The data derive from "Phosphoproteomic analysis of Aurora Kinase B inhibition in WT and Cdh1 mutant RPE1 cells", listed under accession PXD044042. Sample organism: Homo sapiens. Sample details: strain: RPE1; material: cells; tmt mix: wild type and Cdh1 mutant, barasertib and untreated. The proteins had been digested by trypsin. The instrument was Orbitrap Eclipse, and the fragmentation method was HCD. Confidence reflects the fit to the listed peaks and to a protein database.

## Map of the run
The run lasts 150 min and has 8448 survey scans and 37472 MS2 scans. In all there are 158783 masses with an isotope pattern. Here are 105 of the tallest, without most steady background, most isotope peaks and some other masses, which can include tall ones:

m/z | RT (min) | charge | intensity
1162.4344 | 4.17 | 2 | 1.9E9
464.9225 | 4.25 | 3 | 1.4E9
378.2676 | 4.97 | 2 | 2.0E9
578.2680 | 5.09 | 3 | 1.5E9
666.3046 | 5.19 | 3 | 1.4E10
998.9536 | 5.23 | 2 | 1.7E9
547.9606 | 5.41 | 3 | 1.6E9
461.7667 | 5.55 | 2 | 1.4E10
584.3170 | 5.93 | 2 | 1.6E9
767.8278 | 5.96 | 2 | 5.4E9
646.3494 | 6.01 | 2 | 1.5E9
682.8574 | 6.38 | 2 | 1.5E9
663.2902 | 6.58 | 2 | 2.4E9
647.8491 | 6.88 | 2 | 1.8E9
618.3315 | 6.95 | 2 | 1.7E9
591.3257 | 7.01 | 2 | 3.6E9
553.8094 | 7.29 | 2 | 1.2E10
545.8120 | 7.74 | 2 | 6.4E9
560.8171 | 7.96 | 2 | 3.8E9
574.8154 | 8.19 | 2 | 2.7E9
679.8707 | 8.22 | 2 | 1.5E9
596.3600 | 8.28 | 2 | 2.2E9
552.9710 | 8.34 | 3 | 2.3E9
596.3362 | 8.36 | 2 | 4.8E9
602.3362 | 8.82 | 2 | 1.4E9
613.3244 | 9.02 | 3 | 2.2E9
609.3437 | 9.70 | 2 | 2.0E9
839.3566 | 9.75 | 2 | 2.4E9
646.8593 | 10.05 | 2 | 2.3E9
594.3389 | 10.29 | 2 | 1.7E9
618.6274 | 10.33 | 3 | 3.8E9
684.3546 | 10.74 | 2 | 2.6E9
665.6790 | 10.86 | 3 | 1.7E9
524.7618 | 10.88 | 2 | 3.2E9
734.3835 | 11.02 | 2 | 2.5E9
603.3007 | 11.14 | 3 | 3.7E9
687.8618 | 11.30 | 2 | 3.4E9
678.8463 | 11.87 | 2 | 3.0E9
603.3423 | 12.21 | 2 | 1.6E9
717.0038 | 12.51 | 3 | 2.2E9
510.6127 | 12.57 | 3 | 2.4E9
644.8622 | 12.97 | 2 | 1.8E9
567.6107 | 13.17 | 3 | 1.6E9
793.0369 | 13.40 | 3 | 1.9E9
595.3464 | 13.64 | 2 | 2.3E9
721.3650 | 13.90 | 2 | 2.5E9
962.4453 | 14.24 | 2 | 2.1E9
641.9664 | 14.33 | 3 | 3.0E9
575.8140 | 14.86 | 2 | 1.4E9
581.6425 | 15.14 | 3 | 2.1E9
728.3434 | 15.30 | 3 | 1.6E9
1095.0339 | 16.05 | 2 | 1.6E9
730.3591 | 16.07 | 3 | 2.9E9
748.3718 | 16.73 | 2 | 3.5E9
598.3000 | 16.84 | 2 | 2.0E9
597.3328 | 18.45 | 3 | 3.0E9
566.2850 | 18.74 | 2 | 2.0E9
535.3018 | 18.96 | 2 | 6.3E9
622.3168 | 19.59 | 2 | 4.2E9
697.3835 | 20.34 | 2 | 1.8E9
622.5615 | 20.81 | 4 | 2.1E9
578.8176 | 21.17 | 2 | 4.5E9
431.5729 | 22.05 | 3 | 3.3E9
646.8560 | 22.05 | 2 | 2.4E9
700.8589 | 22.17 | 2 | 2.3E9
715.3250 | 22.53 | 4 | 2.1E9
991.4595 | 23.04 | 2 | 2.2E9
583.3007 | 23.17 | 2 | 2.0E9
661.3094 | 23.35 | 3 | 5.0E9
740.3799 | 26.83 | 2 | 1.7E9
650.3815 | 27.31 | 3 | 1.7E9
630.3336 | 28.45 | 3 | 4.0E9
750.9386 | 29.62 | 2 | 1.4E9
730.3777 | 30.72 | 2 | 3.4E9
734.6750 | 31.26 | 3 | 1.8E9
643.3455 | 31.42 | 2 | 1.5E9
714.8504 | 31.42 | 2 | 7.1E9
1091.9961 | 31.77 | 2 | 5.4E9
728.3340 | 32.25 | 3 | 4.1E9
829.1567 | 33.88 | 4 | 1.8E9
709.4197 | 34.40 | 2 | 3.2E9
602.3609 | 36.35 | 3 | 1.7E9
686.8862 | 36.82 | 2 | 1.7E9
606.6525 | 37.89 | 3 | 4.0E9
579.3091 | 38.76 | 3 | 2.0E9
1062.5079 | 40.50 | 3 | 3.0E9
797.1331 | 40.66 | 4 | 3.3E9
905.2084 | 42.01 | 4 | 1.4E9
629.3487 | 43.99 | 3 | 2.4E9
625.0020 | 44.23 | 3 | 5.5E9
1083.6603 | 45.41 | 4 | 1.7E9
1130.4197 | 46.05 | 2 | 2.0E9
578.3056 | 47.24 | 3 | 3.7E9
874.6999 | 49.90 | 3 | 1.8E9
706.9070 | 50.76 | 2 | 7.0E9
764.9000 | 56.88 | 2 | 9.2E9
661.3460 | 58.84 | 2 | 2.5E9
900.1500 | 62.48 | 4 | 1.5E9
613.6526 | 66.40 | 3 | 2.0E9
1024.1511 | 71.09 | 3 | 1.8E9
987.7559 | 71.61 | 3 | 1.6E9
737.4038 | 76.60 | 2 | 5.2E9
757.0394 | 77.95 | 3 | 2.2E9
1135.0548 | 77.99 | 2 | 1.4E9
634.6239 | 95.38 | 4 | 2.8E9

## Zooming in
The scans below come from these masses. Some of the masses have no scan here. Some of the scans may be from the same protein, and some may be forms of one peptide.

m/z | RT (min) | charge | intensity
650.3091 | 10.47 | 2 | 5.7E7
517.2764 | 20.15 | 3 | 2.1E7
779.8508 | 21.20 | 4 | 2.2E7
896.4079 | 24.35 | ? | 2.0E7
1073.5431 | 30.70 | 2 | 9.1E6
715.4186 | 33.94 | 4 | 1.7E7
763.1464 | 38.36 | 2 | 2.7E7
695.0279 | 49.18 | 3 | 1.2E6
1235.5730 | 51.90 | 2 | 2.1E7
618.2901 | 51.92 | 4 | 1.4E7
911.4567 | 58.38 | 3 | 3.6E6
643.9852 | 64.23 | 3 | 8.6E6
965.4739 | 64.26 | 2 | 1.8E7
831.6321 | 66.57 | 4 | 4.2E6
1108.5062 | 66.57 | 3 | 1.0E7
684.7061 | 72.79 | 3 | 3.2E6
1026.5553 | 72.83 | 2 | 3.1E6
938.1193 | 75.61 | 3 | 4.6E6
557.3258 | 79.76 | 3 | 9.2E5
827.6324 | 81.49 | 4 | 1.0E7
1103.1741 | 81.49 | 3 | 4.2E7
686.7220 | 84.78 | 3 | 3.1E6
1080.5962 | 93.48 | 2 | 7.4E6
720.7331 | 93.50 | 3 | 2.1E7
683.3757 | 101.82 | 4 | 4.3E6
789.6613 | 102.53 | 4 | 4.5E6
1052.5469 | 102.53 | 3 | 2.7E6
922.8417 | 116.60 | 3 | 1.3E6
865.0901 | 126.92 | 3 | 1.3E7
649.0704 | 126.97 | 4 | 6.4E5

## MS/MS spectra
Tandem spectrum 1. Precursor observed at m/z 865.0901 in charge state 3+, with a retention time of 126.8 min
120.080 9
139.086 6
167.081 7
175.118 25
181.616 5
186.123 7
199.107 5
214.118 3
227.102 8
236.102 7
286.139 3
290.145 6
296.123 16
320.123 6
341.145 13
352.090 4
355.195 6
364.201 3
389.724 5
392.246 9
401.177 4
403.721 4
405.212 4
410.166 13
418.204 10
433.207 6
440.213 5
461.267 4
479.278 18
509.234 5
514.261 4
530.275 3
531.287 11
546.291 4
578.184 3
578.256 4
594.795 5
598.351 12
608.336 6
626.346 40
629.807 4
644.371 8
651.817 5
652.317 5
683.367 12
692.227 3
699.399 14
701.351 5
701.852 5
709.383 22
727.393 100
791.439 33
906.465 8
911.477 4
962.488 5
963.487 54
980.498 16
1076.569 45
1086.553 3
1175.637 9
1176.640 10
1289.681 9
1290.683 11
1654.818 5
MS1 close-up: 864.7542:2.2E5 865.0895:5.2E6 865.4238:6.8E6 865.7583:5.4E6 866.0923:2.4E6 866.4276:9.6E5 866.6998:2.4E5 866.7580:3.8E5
Sequence: (tmtpro)-SSFTPSS(ph)PENVIGDFLLQDR, probability 98%
Identified fragments: y1 +R = 175.118, y2 +D = 290.145, y3 +Q = 418.204, y4 +L = 531.287, y5 +L = 644.371, y6 +F = 791.439, y7 +D = 906.465, y8 +G = 963.487, y9 +I = 1076.569, y10 +V = 1175.637, y11 +N = 1289.681, b1 +(tmtpro)-S = 392.246, b2 +S = 479.278, b3 +F = 626.346, b4 +T = 727.393, b6 +PS = 911.477, y3-NH3 = 401.177, y4-NH3 = 514.261, y9-NH3²⁺ = 530.275, y12-NH3²⁺ = 701.351, b2-H2O = 461.267, b3-H2O = 608.336, b4-H2O = 709.383, b7-H3PO4 = 980.498, a3 = 598.351, a4 = 699.399, int(NV-CO) = 186.123, int(TP) = 199.107, int(NV) = 214.118, int(PE) = 227.102, int(TPS) = 286.139, int(GDF) = 320.123, int(PEN) = 341.145, int(PSS(ph)) = 352.090, int(SFTP) = 433.207, int(PENV) = 440.213, int(PSS(ph)PE) = 578.184, int(PSS(ph)PEN) = 692.227, immonium F = 120.080, y12-NH3²⁺ iso1 = 701.852, y10 iso1 = 1176.640, y11 iso1 = 1290.683

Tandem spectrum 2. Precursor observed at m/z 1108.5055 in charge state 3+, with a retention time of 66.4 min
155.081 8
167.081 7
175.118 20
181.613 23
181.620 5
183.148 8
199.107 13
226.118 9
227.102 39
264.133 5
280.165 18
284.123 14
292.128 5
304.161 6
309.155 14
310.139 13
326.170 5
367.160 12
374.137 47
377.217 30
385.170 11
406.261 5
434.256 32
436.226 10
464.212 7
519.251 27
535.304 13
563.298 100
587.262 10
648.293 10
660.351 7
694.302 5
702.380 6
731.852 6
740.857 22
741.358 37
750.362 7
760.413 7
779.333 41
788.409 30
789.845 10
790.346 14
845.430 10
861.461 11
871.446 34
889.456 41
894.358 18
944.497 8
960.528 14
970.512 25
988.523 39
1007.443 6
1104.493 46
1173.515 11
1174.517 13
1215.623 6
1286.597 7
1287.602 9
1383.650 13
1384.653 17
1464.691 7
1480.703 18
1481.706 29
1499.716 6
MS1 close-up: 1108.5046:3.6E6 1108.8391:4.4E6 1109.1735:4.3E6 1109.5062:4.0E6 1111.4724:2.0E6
Sequence: (tmtpro)-EEPQTVPEM(ox)PGETPPLS(ph)PIDMESQER, probability 99%
Identified fragments: y1 +R = 175.118, y2 +E = 304.161, y4 +SQ = 519.251, y5 +E = 648.293, y6 +M = 779.333, y7 +D = 894.358, y8 +I = 1007.443, y9 +P = 1104.493, y13²⁺ = 789.845, b1 +(tmtpro)-E = 434.256, b2 +E = 563.298, b3 +P = 660.351, b4 +Q = 788.409, b5 +T = 889.456, b6 +V = 988.523, y10-H3PO4 = 1173.515, y10-H3PO4²⁺ = 587.262, y11-H3PO4 = 1286.597, y12-H3PO4 = 1383.650, y13-H3PO4 = 1480.703, y13-H3PO4²⁺ = 740.857, b5-H2O = 871.446, b6-H2O = 970.512, a1 = 406.261, a2 = 535.304, a4 = 760.413, a5 = 861.461, a6 = 960.528, int(PG) = 155.081, int(TP) = 199.107, int(PQ) = 226.118, int(EP) = 227.102, int(PGE) = 284.123, int(VPE) = 326.170, int(PEM(ox)) = 374.137, int(PGET) = 385.170, y13-H3PO4²⁺ iso1 = 741.358, y13²⁺ iso1 = 790.346, y10-H3PO4 iso1 = 1174.517, y11-H3PO4 iso1 = 1287.602, y12-H3PO4 iso1 = 1384.653, y13-H3PO4 iso1 = 1481.706

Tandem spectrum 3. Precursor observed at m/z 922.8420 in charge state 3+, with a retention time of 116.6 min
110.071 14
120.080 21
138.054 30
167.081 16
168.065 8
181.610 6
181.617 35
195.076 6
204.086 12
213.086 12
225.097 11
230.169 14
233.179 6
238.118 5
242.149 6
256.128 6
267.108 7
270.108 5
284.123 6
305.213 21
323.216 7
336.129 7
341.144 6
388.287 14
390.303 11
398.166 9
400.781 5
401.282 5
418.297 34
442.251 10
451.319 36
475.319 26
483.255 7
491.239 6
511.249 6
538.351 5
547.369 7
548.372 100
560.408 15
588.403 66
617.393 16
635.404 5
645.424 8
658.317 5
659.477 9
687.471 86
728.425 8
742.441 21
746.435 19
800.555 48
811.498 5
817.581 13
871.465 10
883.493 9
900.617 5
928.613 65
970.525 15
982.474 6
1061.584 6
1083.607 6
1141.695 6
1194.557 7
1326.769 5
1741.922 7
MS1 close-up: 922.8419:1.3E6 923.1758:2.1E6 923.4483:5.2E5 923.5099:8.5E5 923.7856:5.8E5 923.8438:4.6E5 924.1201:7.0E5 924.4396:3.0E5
Sequence: (tmtpro)-LGLVLQPDAGGLFLSHES(ph)PK(tmtpro), probability 99%
Identified fragments: y1 +K(tmtpro) = 451.319, y2 +P = 548.372, y5²⁺ +HES(ph) = 491.239, b1 +(tmtpro)-L = 418.297, b2 +G = 475.319, b3 +L = 588.403, b4 +V = 687.471, b5 +L = 800.555, b6 +Q = 928.613, y3-H3PO4 = 617.393, y4-H3PO4 = 746.435, y5-H3PO4 = 883.493, y5-H3PO4²⁺ = 442.251, y6-H3PO4 = 970.525, y7-H3PO4 = 1083.607, a1 = 390.303, a3 = 560.408, a4 = 659.477, a6 = 900.617, int(PD) = 213.086, int(SH) = 225.097, int(LQ) = 242.149, int(HE) = 267.108, int(PDA) = 284.123, int(QPD) = 341.144, int(PDAGG) = 398.166, int(PDAGGL) = 511.249, immonium H = 110.071, immonium F = 120.080, whole tag = 305.213

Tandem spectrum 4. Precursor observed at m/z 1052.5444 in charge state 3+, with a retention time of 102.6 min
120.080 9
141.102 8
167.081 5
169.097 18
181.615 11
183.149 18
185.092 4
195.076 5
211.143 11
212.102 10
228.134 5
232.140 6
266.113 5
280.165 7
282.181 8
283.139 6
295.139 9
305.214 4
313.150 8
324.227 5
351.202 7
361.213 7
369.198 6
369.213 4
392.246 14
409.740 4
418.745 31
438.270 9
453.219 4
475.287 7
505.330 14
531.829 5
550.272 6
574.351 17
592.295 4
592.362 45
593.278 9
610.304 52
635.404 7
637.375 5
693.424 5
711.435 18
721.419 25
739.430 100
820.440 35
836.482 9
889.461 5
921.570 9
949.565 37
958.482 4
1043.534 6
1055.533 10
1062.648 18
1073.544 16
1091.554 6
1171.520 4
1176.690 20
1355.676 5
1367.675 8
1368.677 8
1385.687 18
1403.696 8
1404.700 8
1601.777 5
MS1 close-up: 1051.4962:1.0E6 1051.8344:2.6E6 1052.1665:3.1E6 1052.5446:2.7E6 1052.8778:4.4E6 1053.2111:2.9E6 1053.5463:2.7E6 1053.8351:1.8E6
Sequence: (tmtpro)-SLSFPILNPALSQPSQPSS(ph)PLPGSHGR, probability 95%
Identified fragments: y2 +GR = 232.140, y3 +H = 369.198, y6 +PGS = 610.304, y8 +PL = 820.440, y11 +PSS(ph) = 1171.520, b1 +(tmtpro)-S = 392.246, b2 +L = 505.330, b3 +S = 592.362, b4 +F = 739.430, b5 +P = 836.482, b6 +I = 949.565, b7 +L = 1062.648, b8 +N = 1176.690, y6-H2O = 592.295, y6-NH3 = 593.278, y9-H3PO4 = 889.461, y11-H3PO4 = 1073.544, y14-H3PO4 = 1385.687, b3-H2O = 574.351, b4-H2O = 721.419, a4 = 711.435, a6 = 921.570, int(PA-CO) = 141.102, int(PS-H2O) = 167.081, int(PA) = 169.097, int(PI-CO) = 183.149, int(PS) = 185.092, int(PI) = 211.143, int(NP) = 212.102, int(LN) = 228.134, int(PAL) = 282.181, int(NPA) = 283.139, int(SQP-H2O) = 295.139, int(SQP) = 313.150, int(PIL) = 324.227, int(PALS) = 369.213, int(PILN) = 438.270, immonium F = 120.080, whole tag = 305.214

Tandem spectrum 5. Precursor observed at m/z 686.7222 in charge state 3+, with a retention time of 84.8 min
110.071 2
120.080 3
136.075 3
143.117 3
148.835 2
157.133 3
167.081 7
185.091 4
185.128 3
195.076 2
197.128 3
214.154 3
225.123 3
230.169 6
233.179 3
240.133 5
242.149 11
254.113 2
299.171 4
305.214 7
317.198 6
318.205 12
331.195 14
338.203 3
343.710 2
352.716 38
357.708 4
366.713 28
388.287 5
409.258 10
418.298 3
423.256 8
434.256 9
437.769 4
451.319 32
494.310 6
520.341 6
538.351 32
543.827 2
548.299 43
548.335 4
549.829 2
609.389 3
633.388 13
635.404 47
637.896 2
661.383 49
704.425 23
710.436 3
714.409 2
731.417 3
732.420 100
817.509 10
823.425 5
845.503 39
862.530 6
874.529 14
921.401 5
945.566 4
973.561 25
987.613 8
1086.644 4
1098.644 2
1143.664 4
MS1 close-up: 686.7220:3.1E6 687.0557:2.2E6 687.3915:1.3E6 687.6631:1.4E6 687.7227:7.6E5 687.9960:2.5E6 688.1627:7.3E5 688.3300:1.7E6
Sequence: (tmtpro)-ENIALQLGLS(ph)PSK(tmtpro), probability 99%
Identified fragments: y1 +K(tmtpro) = 451.319, y2 +S = 538.351, y3 +P = 635.404, y3²⁺ = 318.205, b1 +(tmtpro)-E = 434.256, b2 +N = 548.299, b3 +I = 661.383, b4 +A = 732.420, b5 +L = 845.503, b6 +Q = 973.561, b7 +L = 1086.644, b8 +G = 1143.664, y2-H2O = 520.341, y4-H3PO4 = 704.425, y4-H3PO4²⁺ = 352.716, y5-H3PO4 = 817.509, y5-H3PO4²⁺ = 409.258, y6-H3PO4 = 874.529, y6-H3PO4²⁺ = 437.769, y7-H3PO4 = 987.613, y7-H3PO4²⁺ = 494.310, b4-H2O = 714.409, a3 = 633.388, a6 = 945.566, int(IA-CO) = 157.133, int(PS-H2O) = 167.081, int(PS) = 185.091, int(IA) = 185.128, int(LQ-CO) = 214.154, int(LQ) = 242.149, int(NIA) = 299.171, whole tag = 305.214

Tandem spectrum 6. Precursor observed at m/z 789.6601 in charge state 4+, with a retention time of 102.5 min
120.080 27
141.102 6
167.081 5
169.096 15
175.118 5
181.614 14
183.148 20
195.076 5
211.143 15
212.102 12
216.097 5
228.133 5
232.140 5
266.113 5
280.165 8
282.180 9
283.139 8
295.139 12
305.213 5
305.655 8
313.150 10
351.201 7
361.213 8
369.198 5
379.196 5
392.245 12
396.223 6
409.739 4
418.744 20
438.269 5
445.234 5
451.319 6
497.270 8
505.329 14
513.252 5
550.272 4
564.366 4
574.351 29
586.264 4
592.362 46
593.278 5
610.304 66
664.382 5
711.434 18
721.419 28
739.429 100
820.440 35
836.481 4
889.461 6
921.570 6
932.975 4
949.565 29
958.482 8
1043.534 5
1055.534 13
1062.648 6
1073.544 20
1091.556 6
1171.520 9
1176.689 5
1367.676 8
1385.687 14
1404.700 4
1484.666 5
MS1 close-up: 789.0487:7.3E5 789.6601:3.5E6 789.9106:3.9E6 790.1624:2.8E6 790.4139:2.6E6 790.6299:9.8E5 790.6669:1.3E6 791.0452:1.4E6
Same neutral mass as scan 4, at another charge and at about the same time. The peaks in common include that scan's b6, b7, b8, y2, y3, y6, y8 and y11.
Sequence: (tmtpro)-SLSFPILNPALSQPSQPSS(ph)PLPGSHGR, probability 99%
Identified fragments: y1 +R = 175.118, y2 +G = 232.140, y3 +H = 369.198, y5 +GS = 513.252, y6 +P = 610.304, y6²⁺ = 305.655, y8 +PL = 820.440, y11 +PSS(ph) = 1171.520, y11²⁺ = 586.264, b1 +(tmtpro)-S = 392.245, b2 +L = 505.329, b3 +S = 592.362, b4 +F = 739.429, b5 +P = 836.481, b6 +I = 949.565, b7 +L = 1062.648, b8 +N = 1176.689, y6-NH3 = 593.278, y9-H3PO4 = 889.461, y9-H3PO4²⁺ = 445.234, y11-H3PO4 = 1073.544, y14-H3PO4 = 1385.687, b3-H2O = 574.351, b4-H2O = 721.419, a3 = 564.366, a4 = 711.434, a6 = 921.570, int(PA-CO) = 141.102, int(PA) = 169.096, int(PI-CO) = 183.148, int(PI) = 211.143, int(NP) = 212.102, int(SQ) = 216.097, int(LN) = 228.133, int(PAL) = 282.180, int(NPA) = 283.139, int(SQP-H2O) = 295.139, int(SQP) = 313.150, int(LNPA) = 396.223, int(PILN) = 438.269, int(PALSQ) = 497.270, immonium F = 120.080, whole tag = 305.213

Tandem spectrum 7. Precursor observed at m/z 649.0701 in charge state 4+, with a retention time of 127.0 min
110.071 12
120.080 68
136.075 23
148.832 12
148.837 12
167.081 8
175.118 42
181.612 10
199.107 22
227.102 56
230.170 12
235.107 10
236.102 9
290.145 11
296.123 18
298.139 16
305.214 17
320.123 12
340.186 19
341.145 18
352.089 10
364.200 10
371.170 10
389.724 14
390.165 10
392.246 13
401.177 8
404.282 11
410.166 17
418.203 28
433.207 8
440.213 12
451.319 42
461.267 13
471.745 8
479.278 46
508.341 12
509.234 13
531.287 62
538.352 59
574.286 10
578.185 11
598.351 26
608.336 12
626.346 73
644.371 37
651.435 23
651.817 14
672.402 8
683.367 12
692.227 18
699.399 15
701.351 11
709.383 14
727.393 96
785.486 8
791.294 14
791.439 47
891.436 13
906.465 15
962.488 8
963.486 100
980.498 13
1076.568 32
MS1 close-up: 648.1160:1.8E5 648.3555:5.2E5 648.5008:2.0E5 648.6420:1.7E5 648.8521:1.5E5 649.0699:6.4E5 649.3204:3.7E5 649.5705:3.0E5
The same neutral mass as scan 1, in a different charge state and at about the same time. The peaks in common include scan 1's y2, y3, y4, y5, y6, y7, y8 and y9.
Sequence: (tmtpro)-SSFTPSS(ph)PENVIGDFLLQDR, probability 70%; (tmtpro)-SSFTPS(ph)SPENVIGDFLLQDR, probability 25%
Positional isomers that this scan does not fully resolve.
Identified fragments (top candidate): y1 +R = 175.118, y2 +D = 290.145, y3 +Q = 418.203, y4 +L = 531.287, y5 +L = 644.371, y6 +F = 791.439, y7 +D = 906.465, y8 +G = 963.486, y9 +I = 1076.568, b1 +(tmtpro)-S = 392.246, b2 +S = 479.278, b3 +F = 626.346, b4 +T = 727.393, y3-NH3 = 401.177, y12-NH3²⁺ = 701.351, b2-H2O = 461.267, b3-H2O = 608.336, b4-H2O = 709.383, b7-H3PO4 = 980.498, a3 = 598.351, a4 = 699.399, int(TP) = 199.107, int(PE) = 227.102, int(SF) = 235.107, int(GDF) = 320.123, int(PEN) = 341.145, int(PSS(ph)) = 352.089, int(SFTP) = 433.207, int(PENV) = 440.213, int(PSS(ph)PE) = 578.185, int(PSS(ph)PEN) = 692.227, immonium F = 120.080, whole tag = 305.214

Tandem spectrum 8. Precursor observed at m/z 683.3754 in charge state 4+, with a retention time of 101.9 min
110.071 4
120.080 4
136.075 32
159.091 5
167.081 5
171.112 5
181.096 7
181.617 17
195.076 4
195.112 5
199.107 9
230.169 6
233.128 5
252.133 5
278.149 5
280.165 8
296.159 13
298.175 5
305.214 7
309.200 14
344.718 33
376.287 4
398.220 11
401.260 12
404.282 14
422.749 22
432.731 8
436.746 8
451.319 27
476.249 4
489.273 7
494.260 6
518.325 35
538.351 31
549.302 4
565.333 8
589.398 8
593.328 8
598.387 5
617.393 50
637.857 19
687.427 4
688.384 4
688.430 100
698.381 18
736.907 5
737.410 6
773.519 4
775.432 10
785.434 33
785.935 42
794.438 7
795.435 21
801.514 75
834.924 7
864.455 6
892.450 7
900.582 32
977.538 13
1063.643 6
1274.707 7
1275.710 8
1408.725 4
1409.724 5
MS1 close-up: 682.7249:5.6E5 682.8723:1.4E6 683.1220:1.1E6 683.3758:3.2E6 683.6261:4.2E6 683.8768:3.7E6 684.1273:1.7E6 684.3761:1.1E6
Sequence: (tmtpro)-VNVALVYPPTPTVIS(ph)PC(cam)SK(tmtpro), probability 99%
Identified fragments: y1 +K(tmtpro) = 451.319, y2 +S = 538.351, y3 +C(cam) = 698.381, y4 +P = 795.435, y4²⁺ = 398.220, b1 +(tmtpro)-V = 404.282, b2 +N = 518.325, b3 +V = 617.393, b4 +A = 688.430, b5 +L = 801.514, b6 +V = 900.582, b7 +Y = 1063.643, y5-H3PO4 = 864.455, y5-H3PO4²⁺ = 432.731, y6-H3PO4 = 977.538, y6-H3PO4²⁺ = 489.273, y9-H3PO4 = 1274.707, y9-H3PO4²⁺ = 637.857, y10-H3PO4²⁺ = 688.384, y11-H3PO4²⁺ = 736.907, y12-H3PO4²⁺ = 785.434, a1 = 376.287, a3 = 589.398, a5 = 773.519, int(VA) = 171.112, int(PT-H2O) = 181.096, int(PP) = 195.112, int(PT) = 199.107, int(PPT-H2O) = 278.149, int(PTV-H2O) = 280.165, int(PPT) = 296.159, int(PTV) = 298.175, int(PPTPT) = 494.260, int(PPTPTV) = 593.328, immonium Y = 136.075, whole tag = 305.214, y11-H3PO4²⁺ iso1 = 737.410, y12-H3PO4²⁺ iso1 = 785.935, y9-H3PO4 iso1 = 1275.710

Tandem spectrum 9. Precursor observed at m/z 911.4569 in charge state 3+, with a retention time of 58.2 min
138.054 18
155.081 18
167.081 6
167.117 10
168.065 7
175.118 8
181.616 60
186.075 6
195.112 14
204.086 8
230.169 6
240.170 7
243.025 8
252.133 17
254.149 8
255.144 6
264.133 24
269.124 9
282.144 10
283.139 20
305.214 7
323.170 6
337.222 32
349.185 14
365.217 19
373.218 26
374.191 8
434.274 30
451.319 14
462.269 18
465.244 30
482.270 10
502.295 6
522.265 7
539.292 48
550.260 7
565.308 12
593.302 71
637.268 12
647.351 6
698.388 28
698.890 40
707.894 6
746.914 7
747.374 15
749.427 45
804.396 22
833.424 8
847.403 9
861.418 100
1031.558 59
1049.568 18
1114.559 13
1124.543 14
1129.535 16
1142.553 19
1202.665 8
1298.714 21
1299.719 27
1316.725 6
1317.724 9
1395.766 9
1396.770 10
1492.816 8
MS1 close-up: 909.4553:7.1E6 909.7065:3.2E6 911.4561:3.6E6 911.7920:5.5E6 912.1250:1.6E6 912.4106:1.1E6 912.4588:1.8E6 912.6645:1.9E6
Sequence: (tmtpro)-C(cam)QPGGGPPSPPPGIPGQPLPS(ph)PTR, probability 99%
Identified fragments: y1 +R = 175.118, y3 +PT = 373.218, y5 +PS(ph) = 637.268, y7 +PL = 847.403, y10 +PGQ = 1129.535, b1 +(tmtpro)-C(cam) = 465.244, b2 +Q = 593.302, b4 +PG = 747.374, b5 +G = 804.396, b6 +G = 861.418, b9 +PPS = 1142.553, y5-H3PO4 = 539.292, y7-H3PO4 = 749.427, y10-H3PO4 = 1031.558, y13-H3PO4 = 1298.714, y14-H3PO4 = 1395.766, y14-H3PO4²⁺ = 698.388, y15-H3PO4 = 1492.816, y15-H3PO4²⁺ = 746.914, b9-H2O = 1124.543, a2 = 565.308, a6 = 833.424, a9 = 1114.559, int(PG) = 155.081, int(PP-CO) = 167.117, int(PP) = 195.112, int(GPP) = 252.133, int(PPS-H2O) = 264.133, int(PGGG) = 269.124, int(PPS) = 282.144, int(QPG) = 283.139, int(PPPG) = 349.185, int(PPGI) = 365.217, int(PPPGI) = 462.269, whole tag = 305.214, y14-H3PO4²⁺ iso1 = 698.890, y13-H3PO4 iso1 = 1299.719, y14-H3PO4 iso1 = 1396.770

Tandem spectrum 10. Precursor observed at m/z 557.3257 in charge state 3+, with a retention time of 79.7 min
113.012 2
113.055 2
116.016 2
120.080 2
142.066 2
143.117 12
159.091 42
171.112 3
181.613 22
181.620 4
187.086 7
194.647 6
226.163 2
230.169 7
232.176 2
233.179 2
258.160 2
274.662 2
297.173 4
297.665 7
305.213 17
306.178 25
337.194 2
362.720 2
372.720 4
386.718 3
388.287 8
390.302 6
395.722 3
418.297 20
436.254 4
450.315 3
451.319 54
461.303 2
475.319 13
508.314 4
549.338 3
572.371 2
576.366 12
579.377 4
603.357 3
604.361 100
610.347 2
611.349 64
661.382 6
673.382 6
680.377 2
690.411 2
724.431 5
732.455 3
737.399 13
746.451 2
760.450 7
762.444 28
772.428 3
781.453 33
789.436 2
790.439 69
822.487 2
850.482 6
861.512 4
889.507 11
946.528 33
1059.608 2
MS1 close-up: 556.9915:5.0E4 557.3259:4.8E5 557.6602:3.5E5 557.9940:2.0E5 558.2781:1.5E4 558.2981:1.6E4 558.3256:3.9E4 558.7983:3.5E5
Sequence: (tmtpro)-LGEWVGLC(cam)K(tmtpro), probability 99%
Identified fragments: y1 +K(tmtpro) = 451.319, y1²⁺ = 226.163, y2 +C(cam) = 611.349, y2²⁺ = 306.178, y3 +L = 724.431, y3²⁺ = 362.720, y4 +G = 781.453, b1 +(tmtpro)-L = 418.297, b2 +G = 475.319, b3 +E = 604.361, b4 +W = 790.439, b5 +V = 889.507, b6 +G = 946.528, b7 +L = 1059.608, y2-NH3²⁺ = 297.665, b4-H2O = 772.428, a1 = 390.302, a3 = 576.366, a4 = 762.444, a5 = 861.512, int(GL-CO) = 143.117, int(GL) = 171.112, immonium W = 159.091, whole tag = 305.213

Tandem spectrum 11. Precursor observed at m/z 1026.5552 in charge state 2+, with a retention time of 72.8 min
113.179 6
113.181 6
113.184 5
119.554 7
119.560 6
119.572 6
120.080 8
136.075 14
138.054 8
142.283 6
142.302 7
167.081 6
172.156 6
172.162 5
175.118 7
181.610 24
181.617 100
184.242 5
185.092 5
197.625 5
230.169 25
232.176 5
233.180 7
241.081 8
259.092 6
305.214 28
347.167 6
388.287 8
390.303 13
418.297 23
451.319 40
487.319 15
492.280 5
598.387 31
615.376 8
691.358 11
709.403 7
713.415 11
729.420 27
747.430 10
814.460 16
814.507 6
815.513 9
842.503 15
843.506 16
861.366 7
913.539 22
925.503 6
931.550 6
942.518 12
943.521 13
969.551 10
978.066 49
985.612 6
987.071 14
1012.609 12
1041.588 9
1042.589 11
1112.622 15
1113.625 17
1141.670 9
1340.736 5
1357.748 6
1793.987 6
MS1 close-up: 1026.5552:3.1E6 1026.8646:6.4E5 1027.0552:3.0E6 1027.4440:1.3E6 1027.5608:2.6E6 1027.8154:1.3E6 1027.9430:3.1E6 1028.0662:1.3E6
Sequence: (tmtpro)-LS(ph)QNIAVQTDFK(tmtpro), probability 99%
Identified fragments: y1 +K(tmtpro) = 451.319, y2 +F = 598.387, y3 +D = 713.415, y4 +T = 814.460, y5 +Q = 942.518, y6 +V = 1041.588, y7 +A = 1112.622, b1 +(tmtpro)-L = 418.297, b2-H3PO4 = 487.319, b3-H3PO4 = 615.376, b4-H3PO4 = 729.420, b5-H3PO4 = 842.503, b6-H3PO4 = 913.539, b7-H3PO4 = 1012.609, a1 = 390.303, immonium F = 120.080, whole tag = 305.214, b5-H3PO4 iso1 = 843.506, y5 iso1 = 943.521, y6 iso1 = 1042.589, y7 iso1 = 1113.625

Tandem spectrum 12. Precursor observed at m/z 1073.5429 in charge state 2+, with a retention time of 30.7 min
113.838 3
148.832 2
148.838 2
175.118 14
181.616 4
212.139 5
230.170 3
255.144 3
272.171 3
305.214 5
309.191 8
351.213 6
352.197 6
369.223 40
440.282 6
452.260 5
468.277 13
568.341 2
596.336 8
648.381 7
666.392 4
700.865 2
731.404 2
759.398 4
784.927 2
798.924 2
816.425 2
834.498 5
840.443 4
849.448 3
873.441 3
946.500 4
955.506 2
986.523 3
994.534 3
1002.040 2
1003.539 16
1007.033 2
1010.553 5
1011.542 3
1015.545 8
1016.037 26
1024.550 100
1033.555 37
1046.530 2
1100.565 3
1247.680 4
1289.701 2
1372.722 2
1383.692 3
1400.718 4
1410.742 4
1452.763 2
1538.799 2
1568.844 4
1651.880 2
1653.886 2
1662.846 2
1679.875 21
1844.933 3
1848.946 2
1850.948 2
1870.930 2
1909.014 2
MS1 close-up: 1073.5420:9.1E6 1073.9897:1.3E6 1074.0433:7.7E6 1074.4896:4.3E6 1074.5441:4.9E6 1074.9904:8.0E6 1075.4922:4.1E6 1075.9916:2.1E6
Sequence: (tmtpro)-YQYGGLNSGRPVT(ph)PPR, probability 99%
Identified fragments: y1 +R = 175.118, y2 +P = 272.171, y3 +P = 369.223, b1 +(tmtpro)-Y = 468.277, b2 +Q = 596.336, b3 +Y = 759.398, b4 +G = 816.425, b5 +G = 873.441, b6 +L = 986.523, b7 +N = 1100.565, b10 +SGR = 1400.718, b10²⁺ = 700.865, b12²⁺ +PV = 798.924, y2-NH3 = 255.144, y3-H2O = 351.213, y3-NH3 = 352.197, y4-H3PO4 = 452.260, y6-H3PO4 = 648.381, y13-H3PO4 = 1289.701, y14-H3PO4 = 1452.763, b10-NH3 = 1383.692, b13-H3PO4 = 1679.875, b13-H3PO4²⁺ = 840.443, a1 = 440.282, a2 = 568.341, a3 = 731.404, a10 = 1372.722, precursor-H3PO4²⁺ = 1024.550, whole tag = 305.214

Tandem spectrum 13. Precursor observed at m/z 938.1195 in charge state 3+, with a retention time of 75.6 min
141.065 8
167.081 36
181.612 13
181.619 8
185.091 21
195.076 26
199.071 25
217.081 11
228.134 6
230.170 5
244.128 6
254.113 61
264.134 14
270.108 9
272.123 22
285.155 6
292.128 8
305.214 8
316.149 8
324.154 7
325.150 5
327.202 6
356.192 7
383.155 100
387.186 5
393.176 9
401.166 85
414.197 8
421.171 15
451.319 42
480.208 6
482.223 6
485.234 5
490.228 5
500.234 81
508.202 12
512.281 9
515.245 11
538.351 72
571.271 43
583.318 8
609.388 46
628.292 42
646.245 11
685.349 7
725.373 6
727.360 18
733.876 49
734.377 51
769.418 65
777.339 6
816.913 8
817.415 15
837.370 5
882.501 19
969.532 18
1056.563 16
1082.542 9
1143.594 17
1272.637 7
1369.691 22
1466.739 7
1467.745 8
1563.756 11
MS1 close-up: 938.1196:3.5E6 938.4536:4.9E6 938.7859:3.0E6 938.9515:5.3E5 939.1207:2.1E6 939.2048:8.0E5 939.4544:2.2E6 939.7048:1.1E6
Sequence: (ac)-AASEVAGVVANAPS(ph)PPESSSLC(cam)ASK(tmtpro), probability 99%
Identified fragments: y1 +K(tmtpro) = 451.319, y2 +S = 538.351, y3 +A = 609.388, y4 +C(cam) = 769.418, y5 +L = 882.501, y6 +S = 969.532, y7 +S = 1056.563, y8 +S = 1143.594, y9 +E = 1272.637, y10 +P = 1369.691, y10²⁺ = 685.349, y11 +P = 1466.739, y11²⁺ = 733.876, b2 +(ac)-AA = 185.091, b3 +S = 272.123, b4 +E = 401.166, b5 +V = 500.234, b6 +A = 571.271, b7 +G = 628.292, b8 +V = 727.360, b12 = 1082.542, y13-H3PO4²⁺ = 816.913, b2-H2O = 167.081, b3-H2O = 254.113, b4-H2O = 383.155, b5-H2O = 482.223, a3 = 244.128, int(SE-H2O) = 199.071, int(SE) = 217.081, int(VAG) = 228.134, int(VAN) = 285.155, int(SEV) = 316.149, int(PPE) = 324.154, int(VAGV) = 327.202, int(VANA) = 356.192, int(ASEV) = 387.186, whole tag = 305.214, y11²⁺ iso1 = 734.377, y13-H3PO4²⁺ iso1 = 817.415, y11 iso1 = 1467.745

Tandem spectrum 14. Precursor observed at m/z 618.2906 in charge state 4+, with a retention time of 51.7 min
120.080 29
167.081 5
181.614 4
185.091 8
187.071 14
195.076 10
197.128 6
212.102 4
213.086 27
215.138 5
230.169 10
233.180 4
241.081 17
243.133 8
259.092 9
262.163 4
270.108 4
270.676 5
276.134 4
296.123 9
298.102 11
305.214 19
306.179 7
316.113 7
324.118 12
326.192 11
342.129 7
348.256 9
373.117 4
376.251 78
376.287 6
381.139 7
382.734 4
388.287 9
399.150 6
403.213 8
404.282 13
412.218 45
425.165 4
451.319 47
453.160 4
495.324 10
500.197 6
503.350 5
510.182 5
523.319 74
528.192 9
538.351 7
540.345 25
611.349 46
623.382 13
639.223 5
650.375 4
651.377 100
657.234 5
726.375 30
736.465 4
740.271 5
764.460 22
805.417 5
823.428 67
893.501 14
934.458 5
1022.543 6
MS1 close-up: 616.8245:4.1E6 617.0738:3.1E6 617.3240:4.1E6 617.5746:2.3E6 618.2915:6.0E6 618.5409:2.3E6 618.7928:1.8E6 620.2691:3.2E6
Sequence: (tmtpro)-AFQLEEGEET(ph)EPDC(cam)K(tmtpro), probability 99%
Identified fragments: y1 +K(tmtpro) = 451.319, y2 +C(cam) = 611.349, y2²⁺ = 306.179, y3 +D = 726.375, y4 +P = 823.428, y4²⁺ = 412.218, b1 +(tmtpro)-A = 376.251, b2 +F = 523.319, b3 +Q = 651.377, b4 +L = 764.460, b5 +E = 893.501, b6 +E = 1022.543, y4-H2O = 805.417, y4-H2O²⁺ = 403.213, y5-H2O = 934.458, a1 = 348.256, a2 = 495.324, a3 = 623.382, a4 = 736.465, int(PD-CO) = 185.091, int(EG) = 187.071, int(PD) = 213.086, int(LE-CO) = 215.138, int(EE-H2O) = 241.081, int(LE) = 243.133, int(EE) = 259.092, int(FQ) = 276.134, int(EEG-H2O) = 298.102, int(EEG) = 316.113, int(EPD-H2O) = 324.118, int(EPD) = 342.129, int(PDC(cam)) = 373.117, immonium F = 120.080, whole tag = 305.214

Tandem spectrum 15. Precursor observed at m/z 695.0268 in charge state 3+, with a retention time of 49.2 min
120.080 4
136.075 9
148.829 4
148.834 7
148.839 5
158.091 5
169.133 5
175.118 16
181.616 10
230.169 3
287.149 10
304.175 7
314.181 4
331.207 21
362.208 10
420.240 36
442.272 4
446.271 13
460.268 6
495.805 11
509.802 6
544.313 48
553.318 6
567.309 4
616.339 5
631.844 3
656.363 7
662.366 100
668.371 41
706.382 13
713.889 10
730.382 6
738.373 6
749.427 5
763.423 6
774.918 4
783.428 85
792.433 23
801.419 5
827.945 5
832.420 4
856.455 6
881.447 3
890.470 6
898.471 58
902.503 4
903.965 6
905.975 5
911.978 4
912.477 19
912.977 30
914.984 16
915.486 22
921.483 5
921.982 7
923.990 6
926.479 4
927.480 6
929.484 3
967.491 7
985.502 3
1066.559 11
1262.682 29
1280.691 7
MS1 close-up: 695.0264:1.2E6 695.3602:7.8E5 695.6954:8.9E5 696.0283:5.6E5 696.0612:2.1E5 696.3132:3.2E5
Sequence: (tmtpro)-DFRPVVS(ph)PANGVEGVR, probability 99%
Identified fragments: y1 +R = 175.118, y3 +GV = 331.207, y6 +GVE = 616.339, y7 +N = 730.382, y8 +A = 801.419, y9 +P = 898.471, y15²⁺ = 832.420, b1 +(tmtpro)-D = 420.240, b2 +F = 567.309, b3²⁺ +R = 362.208, b5²⁺ +PV = 460.268, b6²⁺ +V = 509.802, y1-NH3 = 158.091, y3-NH3 = 314.181, y9-NH3 = 881.447, y10-H3PO4 = 967.491, y11-H3PO4 = 1066.559, y13-H3PO4 = 1262.682, y13-H3PO4²⁺ = 631.844, y15-H3PO4²⁺ = 783.428, b3-NH3 = 706.382, b5-NH3 = 902.503, b7-H3PO4²⁺ = 544.313, b11-H3PO4²⁺ = 713.889, b12-H3PO4²⁺ = 763.423, b13-H3PO4²⁺ = 827.945, b14-H3PO4²⁺ = 856.455, precursor-H3PO4³⁺ = 662.366, int(FR) = 304.175, immonium F = 120.080

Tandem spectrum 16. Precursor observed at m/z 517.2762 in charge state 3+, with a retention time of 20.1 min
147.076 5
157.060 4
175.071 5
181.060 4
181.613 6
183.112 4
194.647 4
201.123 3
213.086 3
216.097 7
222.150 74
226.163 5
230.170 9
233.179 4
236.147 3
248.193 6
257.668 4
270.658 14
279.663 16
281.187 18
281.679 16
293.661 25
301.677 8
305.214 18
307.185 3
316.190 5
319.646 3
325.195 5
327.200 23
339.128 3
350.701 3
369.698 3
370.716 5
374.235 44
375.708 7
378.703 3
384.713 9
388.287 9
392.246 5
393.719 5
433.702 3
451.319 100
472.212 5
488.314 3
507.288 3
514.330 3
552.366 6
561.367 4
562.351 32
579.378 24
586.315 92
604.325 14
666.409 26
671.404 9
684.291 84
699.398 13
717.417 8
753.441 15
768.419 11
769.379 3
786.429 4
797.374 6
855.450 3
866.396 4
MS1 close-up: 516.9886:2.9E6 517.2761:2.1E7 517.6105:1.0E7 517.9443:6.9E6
Sequence: (tmtpro)-S(ph)PDLSSQK(tmtpro), probability 99%
Identified fragments: y1 +K(tmtpro) = 451.319, y1²⁺ = 226.163, y2 +Q = 579.378, y3 +S = 666.409, y4 +S = 753.441, b1 +(tmtpro)-S(ph) = 472.212, b3 +PD = 684.291, b4 +L = 797.374, y2-H2O = 561.367, y2-NH3 = 562.351, y2-NH3²⁺ = 281.679, y3-NH3²⁺ = 325.195, b3-H3PO4 = 586.315, b4-H3PO4 = 699.398, b5-H3PO4 = 786.429, b5-H2O = 866.396, a4 = 769.379, int(SS-CO) = 147.076, int(SS-H2O) = 157.060, int(SS) = 175.071, int(LS-H2O) = 183.112, int(LS) = 201.123, int(PD) = 213.086, int(SQ) = 216.097, whole tag = 305.214

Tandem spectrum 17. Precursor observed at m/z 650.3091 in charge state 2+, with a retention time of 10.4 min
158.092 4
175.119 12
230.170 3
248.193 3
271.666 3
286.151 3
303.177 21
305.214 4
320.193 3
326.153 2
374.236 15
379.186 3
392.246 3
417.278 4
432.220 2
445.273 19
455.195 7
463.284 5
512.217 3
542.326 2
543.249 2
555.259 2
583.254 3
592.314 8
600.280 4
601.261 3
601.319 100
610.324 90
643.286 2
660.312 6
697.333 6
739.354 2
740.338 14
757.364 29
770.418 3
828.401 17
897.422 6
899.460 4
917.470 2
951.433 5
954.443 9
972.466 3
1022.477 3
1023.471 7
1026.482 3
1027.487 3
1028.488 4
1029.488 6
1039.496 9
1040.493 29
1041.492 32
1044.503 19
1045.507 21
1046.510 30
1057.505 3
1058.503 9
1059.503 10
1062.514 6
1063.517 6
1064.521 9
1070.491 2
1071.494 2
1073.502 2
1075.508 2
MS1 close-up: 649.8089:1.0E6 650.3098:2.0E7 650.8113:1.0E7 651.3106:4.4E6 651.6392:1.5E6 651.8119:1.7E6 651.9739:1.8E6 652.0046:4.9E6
Sequence: (tmtpro)-S(ph)APPMEGAR, probability 99%
Identified fragments: y1 +R = 175.119, y3 +GA = 303.177, y4 +E = 432.220, y6 +PM = 660.312, y7 +P = 757.364, y7²⁺ = 379.186, y8 +A = 828.401, b2 +(tmtpro)-S(ph)A = 543.249, y1-NH3 = 158.092, y3-NH3 = 286.151, y6-NH3 = 643.286, y7-H2O = 739.354, y7-NH3 = 740.338, b2-H3PO4 = 445.273, b3-H3PO4 = 542.326, b5-H3PO4 = 770.418, b6-H3PO4 = 899.460, precursor-H3PO4²⁺ = 601.319, int(PPM) = 326.153, int(PPME) = 455.195, int(PPMEG) = 512.217, int(PPMEGA) = 583.254, whole tag = 305.214

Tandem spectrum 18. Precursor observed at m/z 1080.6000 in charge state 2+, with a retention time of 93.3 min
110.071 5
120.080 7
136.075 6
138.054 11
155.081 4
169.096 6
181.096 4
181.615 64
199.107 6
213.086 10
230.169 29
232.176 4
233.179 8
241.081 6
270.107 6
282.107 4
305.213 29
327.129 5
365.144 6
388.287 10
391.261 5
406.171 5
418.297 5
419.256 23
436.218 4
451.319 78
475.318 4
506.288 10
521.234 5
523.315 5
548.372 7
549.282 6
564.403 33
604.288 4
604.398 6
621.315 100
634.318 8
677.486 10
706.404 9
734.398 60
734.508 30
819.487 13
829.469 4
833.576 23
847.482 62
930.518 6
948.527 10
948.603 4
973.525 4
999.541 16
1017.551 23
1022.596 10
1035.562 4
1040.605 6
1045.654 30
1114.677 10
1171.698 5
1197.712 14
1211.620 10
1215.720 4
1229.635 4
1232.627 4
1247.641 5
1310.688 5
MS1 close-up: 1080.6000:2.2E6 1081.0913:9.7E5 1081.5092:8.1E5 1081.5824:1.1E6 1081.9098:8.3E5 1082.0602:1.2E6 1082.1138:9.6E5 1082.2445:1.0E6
Sequence: (tmtpro)-NSDLLTS(ph)PDVGLLK(tmtpro), probability 99%
Identified fragments: y1 +K(tmtpro) = 451.319, y2 +L = 564.403, y3 +L = 677.486, y4 +G = 734.508, y5 +V = 833.576, y6 +D = 948.603, y7 +P = 1045.654, b1 +(tmtpro)-N = 419.256, b2 +S = 506.288, b3 +D = 621.315, b4 +L = 734.398, b5 +L = 847.482, b6 +T = 948.527, y8-H3PO4 = 1114.677, y9-H3PO4 = 1215.720, b3-NH3 = 604.288, b5-H2O = 829.469, b6-H2O = 930.518, b7-H3PO4 = 1017.551, b9-H3PO4 = 1229.635, a1 = 391.261, a4 = 706.404, a5 = 819.487, int(PD) = 213.086, whole tag = 305.213

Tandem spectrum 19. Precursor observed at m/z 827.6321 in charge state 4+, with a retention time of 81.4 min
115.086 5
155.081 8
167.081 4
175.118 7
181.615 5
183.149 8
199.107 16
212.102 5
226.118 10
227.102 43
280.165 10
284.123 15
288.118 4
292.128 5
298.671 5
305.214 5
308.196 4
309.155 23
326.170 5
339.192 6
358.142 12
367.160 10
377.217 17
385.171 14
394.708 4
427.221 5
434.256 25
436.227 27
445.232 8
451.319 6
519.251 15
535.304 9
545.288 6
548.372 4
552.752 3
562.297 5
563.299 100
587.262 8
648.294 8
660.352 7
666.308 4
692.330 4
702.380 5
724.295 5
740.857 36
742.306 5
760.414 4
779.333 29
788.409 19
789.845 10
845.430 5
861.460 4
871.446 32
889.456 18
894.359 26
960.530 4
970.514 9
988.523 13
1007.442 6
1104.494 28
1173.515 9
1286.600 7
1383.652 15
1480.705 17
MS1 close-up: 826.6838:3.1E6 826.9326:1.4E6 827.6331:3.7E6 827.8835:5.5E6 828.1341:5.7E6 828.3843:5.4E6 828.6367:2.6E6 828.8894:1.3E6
Against scan 2, the neutral mass is about 16.00 Da lighter. Recurring here: that scan's y1, y4, y5, y6, y7, y8, y9 and y13²⁺.
Sequence: (tmtpro)-EEPQTVPEMPGETPPLS(ph)PIDMESQER, probability 99%
Identified fragments: y1 +R = 175.118, y4 +SQE = 519.251, y5 +E = 648.294, y6 +M = 779.333, y7 +D = 894.359, y8 +I = 1007.442, y9 +P = 1104.494, y9²⁺ = 552.752, y13²⁺ = 789.845, b1 +(tmtpro)-E = 434.256, b2 +E = 563.299, b3 +P = 660.352, b4 +Q = 788.409, b5 +T = 889.456, b6 +V = 988.523, y10-H3PO4 = 1173.515, y10-H3PO4²⁺ = 587.262, y11-H3PO4 = 1286.600, y12-H3PO4 = 1383.652, y12-H3PO4²⁺ = 692.330, y13-H3PO4 = 1480.705, y13-H3PO4²⁺ = 740.857, b2-H2O = 545.288, b5-H2O = 871.446, b6-H2O = 970.514, a2 = 535.304, a4 = 760.414, a5 = 861.460, a6 = 960.530, int(PG) = 155.081, int(TP) = 199.107, int(PQ) = 226.118, int(EP) = 227.102, int(PGE) = 284.123, int(GET) = 288.118, int(PPL) = 308.196, int(VPE) = 326.170, int(PEM) = 358.142, int(PGET) = 385.171, whole tag = 305.214

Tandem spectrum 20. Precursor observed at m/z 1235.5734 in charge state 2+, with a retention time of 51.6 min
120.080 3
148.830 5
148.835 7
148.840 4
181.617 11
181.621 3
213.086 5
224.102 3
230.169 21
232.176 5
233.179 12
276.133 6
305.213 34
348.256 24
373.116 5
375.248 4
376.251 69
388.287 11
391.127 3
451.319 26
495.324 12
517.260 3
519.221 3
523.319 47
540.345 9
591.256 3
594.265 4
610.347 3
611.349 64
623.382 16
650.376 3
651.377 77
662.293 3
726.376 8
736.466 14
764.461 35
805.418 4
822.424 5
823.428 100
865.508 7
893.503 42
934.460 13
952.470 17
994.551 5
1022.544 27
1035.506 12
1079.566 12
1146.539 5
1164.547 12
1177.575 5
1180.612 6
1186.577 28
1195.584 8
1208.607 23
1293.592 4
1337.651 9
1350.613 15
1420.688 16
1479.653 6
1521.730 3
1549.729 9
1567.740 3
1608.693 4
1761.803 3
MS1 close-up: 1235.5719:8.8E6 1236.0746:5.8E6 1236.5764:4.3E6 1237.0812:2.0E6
Same neutral mass as scan 14, at another charge and at about the same time. The peaks in common include that scan's b3, b4, b5, b6, y1, y2, y3 and y4.
Sequence: (tmtpro)-AFQLEEGEET(ph)EPDC(cam)K(tmtpro), probability 99%
Identified fragments: y1 +K(tmtpro) = 451.319, y2 +C(cam) = 611.349, y3 +D = 726.376, y4 +P = 823.428, y5 +E = 952.470, b1 +(tmtpro)-A = 376.251, b2 +F = 523.319, b3 +Q = 651.377, b4 +L = 764.461, b5 +E = 893.503, b6 +E = 1022.544, b7 +G = 1079.566, b8 +E = 1208.607, b9 +E = 1337.651, y4-H2O = 805.418, y5-H2O = 934.460, y6-H3PO4 = 1035.506, y7-H3PO4 = 1164.547, y8-H3PO4 = 1293.592, y9-H3PO4 = 1350.613, y10-H3PO4 = 1479.653, y11-H3PO4 = 1608.693, b10-H3PO4 = 1420.688, b11-H3PO4 = 1549.729, b13-H3PO4 = 1761.803, a1 = 348.256, a2 = 495.324, a3 = 623.382, a4 = 736.466, a5 = 865.508, a6 = 994.551, a8 = 1180.612, precursor-H3PO4²⁺ = 1186.577, int(PD) = 213.086, int(FQ) = 276.133, int(PDC(cam)) = 373.116, immonium F = 120.080, whole tag = 305.213

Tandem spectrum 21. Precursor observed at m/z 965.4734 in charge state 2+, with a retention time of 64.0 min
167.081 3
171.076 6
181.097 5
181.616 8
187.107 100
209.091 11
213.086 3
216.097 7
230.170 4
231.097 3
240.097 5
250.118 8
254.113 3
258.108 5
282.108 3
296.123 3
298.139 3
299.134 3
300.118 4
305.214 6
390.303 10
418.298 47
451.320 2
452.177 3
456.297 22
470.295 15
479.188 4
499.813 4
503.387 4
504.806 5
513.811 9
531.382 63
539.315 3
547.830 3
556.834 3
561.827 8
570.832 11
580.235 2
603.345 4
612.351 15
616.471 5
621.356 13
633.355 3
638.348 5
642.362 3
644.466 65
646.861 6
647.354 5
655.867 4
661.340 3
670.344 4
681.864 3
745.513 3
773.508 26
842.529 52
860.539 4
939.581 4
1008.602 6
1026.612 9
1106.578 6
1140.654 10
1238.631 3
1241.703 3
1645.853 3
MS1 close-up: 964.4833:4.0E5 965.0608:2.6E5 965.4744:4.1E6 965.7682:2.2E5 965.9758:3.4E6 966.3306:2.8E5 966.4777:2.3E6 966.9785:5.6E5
Sequence: (tmtpro)-LIIES(ph)PSNTSSTEPA, probability 98%
Identified fragments: y2 +PA = 187.107, b1 +(tmtpro)-L = 418.298, b2 +I = 531.382, b3 +I = 644.466, b4 +E = 773.508, b8 = 1238.631, y3-H2O = 298.139, b5-H3PO4 = 842.529, b6-H3PO4 = 939.581, b7-H3PO4 = 1026.612, b7-H2O = 1106.578, b8-H3PO4 = 1140.654, b9-H3PO4 = 1241.703, b13-H3PO4 = 1645.853, a1 = 390.303, a2 = 503.387, a3 = 616.471, a4 = 745.513, int(TE-H2O) = 213.086, int(NT) = 216.097, int(TE) = 231.097, int(PSN) = 299.134, whole tag = 305.214

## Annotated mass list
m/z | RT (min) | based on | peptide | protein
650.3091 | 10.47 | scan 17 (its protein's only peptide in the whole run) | (tmtpro)-S(ph)APPMEGAR | PTOV1 (rests on one peptide)
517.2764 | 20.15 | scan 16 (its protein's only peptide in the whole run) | (tmtpro)-S(ph)PDLSSQK(tmtpro) | PIKFYVE (rests on one peptide)
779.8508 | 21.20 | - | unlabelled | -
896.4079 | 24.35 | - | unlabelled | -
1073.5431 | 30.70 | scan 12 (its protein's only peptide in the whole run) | (tmtpro)-YQYGGLNSGRPVT(ph)PPR | PPP1CB (rests on one peptide)
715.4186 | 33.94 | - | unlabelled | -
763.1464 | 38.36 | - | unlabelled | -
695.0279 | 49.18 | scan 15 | (tmtpro)-DFRPVVS(ph)PANGVEGVR | RNF214
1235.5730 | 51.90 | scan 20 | (tmtpro)-AFQLEEGEET(ph)EPDC(cam)K(tmtpro) | COIL
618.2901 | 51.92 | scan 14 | (tmtpro)-AFQLEEGEET(ph)EPDC(cam)K(tmtpro) | COIL
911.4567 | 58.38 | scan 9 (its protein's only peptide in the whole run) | (tmtpro)-C(cam)QPGGGPPSPPPGIPGQPLPS(ph)PTR | SEMA4C (rests on one peptide)
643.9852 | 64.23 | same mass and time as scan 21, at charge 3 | (tmtpro)-LIIES(ph)PSNTSSTEPA | COIL
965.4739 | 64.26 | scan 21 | (tmtpro)-LIIES(ph)PSNTSSTEPA | COIL
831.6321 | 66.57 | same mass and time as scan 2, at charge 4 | (tmtpro)-EEPQTVPEM(ox)PGETPPLS(ph)PIDMESQER | JUN
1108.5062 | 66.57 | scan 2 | (tmtpro)-EEPQTVPEM(ox)PGETPPLS(ph)PIDMESQER | JUN
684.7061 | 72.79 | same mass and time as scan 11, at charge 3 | (tmtpro)-LS(ph)QNIAVQTDFK(tmtpro) | RNF214
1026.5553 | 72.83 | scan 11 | (tmtpro)-LS(ph)QNIAVQTDFK(tmtpro) | RNF214
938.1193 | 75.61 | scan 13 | (ac)-AASEVAGVVANAPS(ph)PPESSSLC(cam)ASK(tmtpro) | RNF214
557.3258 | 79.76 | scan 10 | (tmtpro)-LGEWVGLC(cam)K(tmtpro) | RPS12
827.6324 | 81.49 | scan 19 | (tmtpro)-EEPQTVPEMPGETPPLS(ph)PIDMESQER | JUN
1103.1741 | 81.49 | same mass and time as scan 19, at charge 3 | (tmtpro)-EEPQTVPEMPGETPPLS(ph)PIDMESQER | JUN
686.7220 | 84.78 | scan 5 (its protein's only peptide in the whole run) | (tmtpro)-ENIALQLGLS(ph)PSK(tmtpro) | SOCS5 (rests on one peptide)
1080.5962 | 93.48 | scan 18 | (tmtpro)-NSDLLTS(ph)PDVGLLK(tmtpro) | JUN
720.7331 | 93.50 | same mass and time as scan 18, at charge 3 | (tmtpro)-NSDLLTS(ph)PDVGLLK(tmtpro) | JUN
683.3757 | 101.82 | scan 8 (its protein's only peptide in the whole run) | (tmtpro)-VNVALVYPPTPTVIS(ph)PC(cam)SK(tmtpro) | MFHAS1 (rests on one peptide)
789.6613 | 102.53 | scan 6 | (tmtpro)-SLSFPILNPALSQPSQPSS(ph)PLPGSHGR | RNF214
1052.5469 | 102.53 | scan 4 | (tmtpro)-SLSFPILNPALSQPSQPSS(ph)PLPGSHGR | RNF214
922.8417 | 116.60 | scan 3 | (tmtpro)-LGLVLQPDAGGLFLSHES(ph)PK(tmtpro) | HIVEP1
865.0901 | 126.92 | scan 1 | (tmtpro)-SSFTPSS(ph)PENVIGDFLLQDR | HIVEP1
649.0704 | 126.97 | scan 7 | (tmtpro)-SSFTPSS(ph)PENVIGDFLLQDR (site uncertain) | HIVEP1

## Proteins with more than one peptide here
- Scans 1, 3 and 7: 2 peptides of Zinc finger protein 40 (HIVEP1, P15822). These scans cover residues 462-481 and 531-550 of its 2718 residues.
- Scans 2, 18 and 19: 2 peptides of Transcription factor Jun (JUN, P05412). These scans cover residues 57-70 and 227-252 of its 331 residues.
- Scans 4, 6, 11, 13 and 15: 4 peptides of RING finger protein 214 (RNF214, Q8ND24). These scans cover residues 2-26, 170-185, 199-210 and 483-509 of its 703 residues.
- Scans 14, 20 and 21: 2 peptides of Coilin (COIL, P38432). These scans cover residues 113-127 and 562-576 of its 576 residues.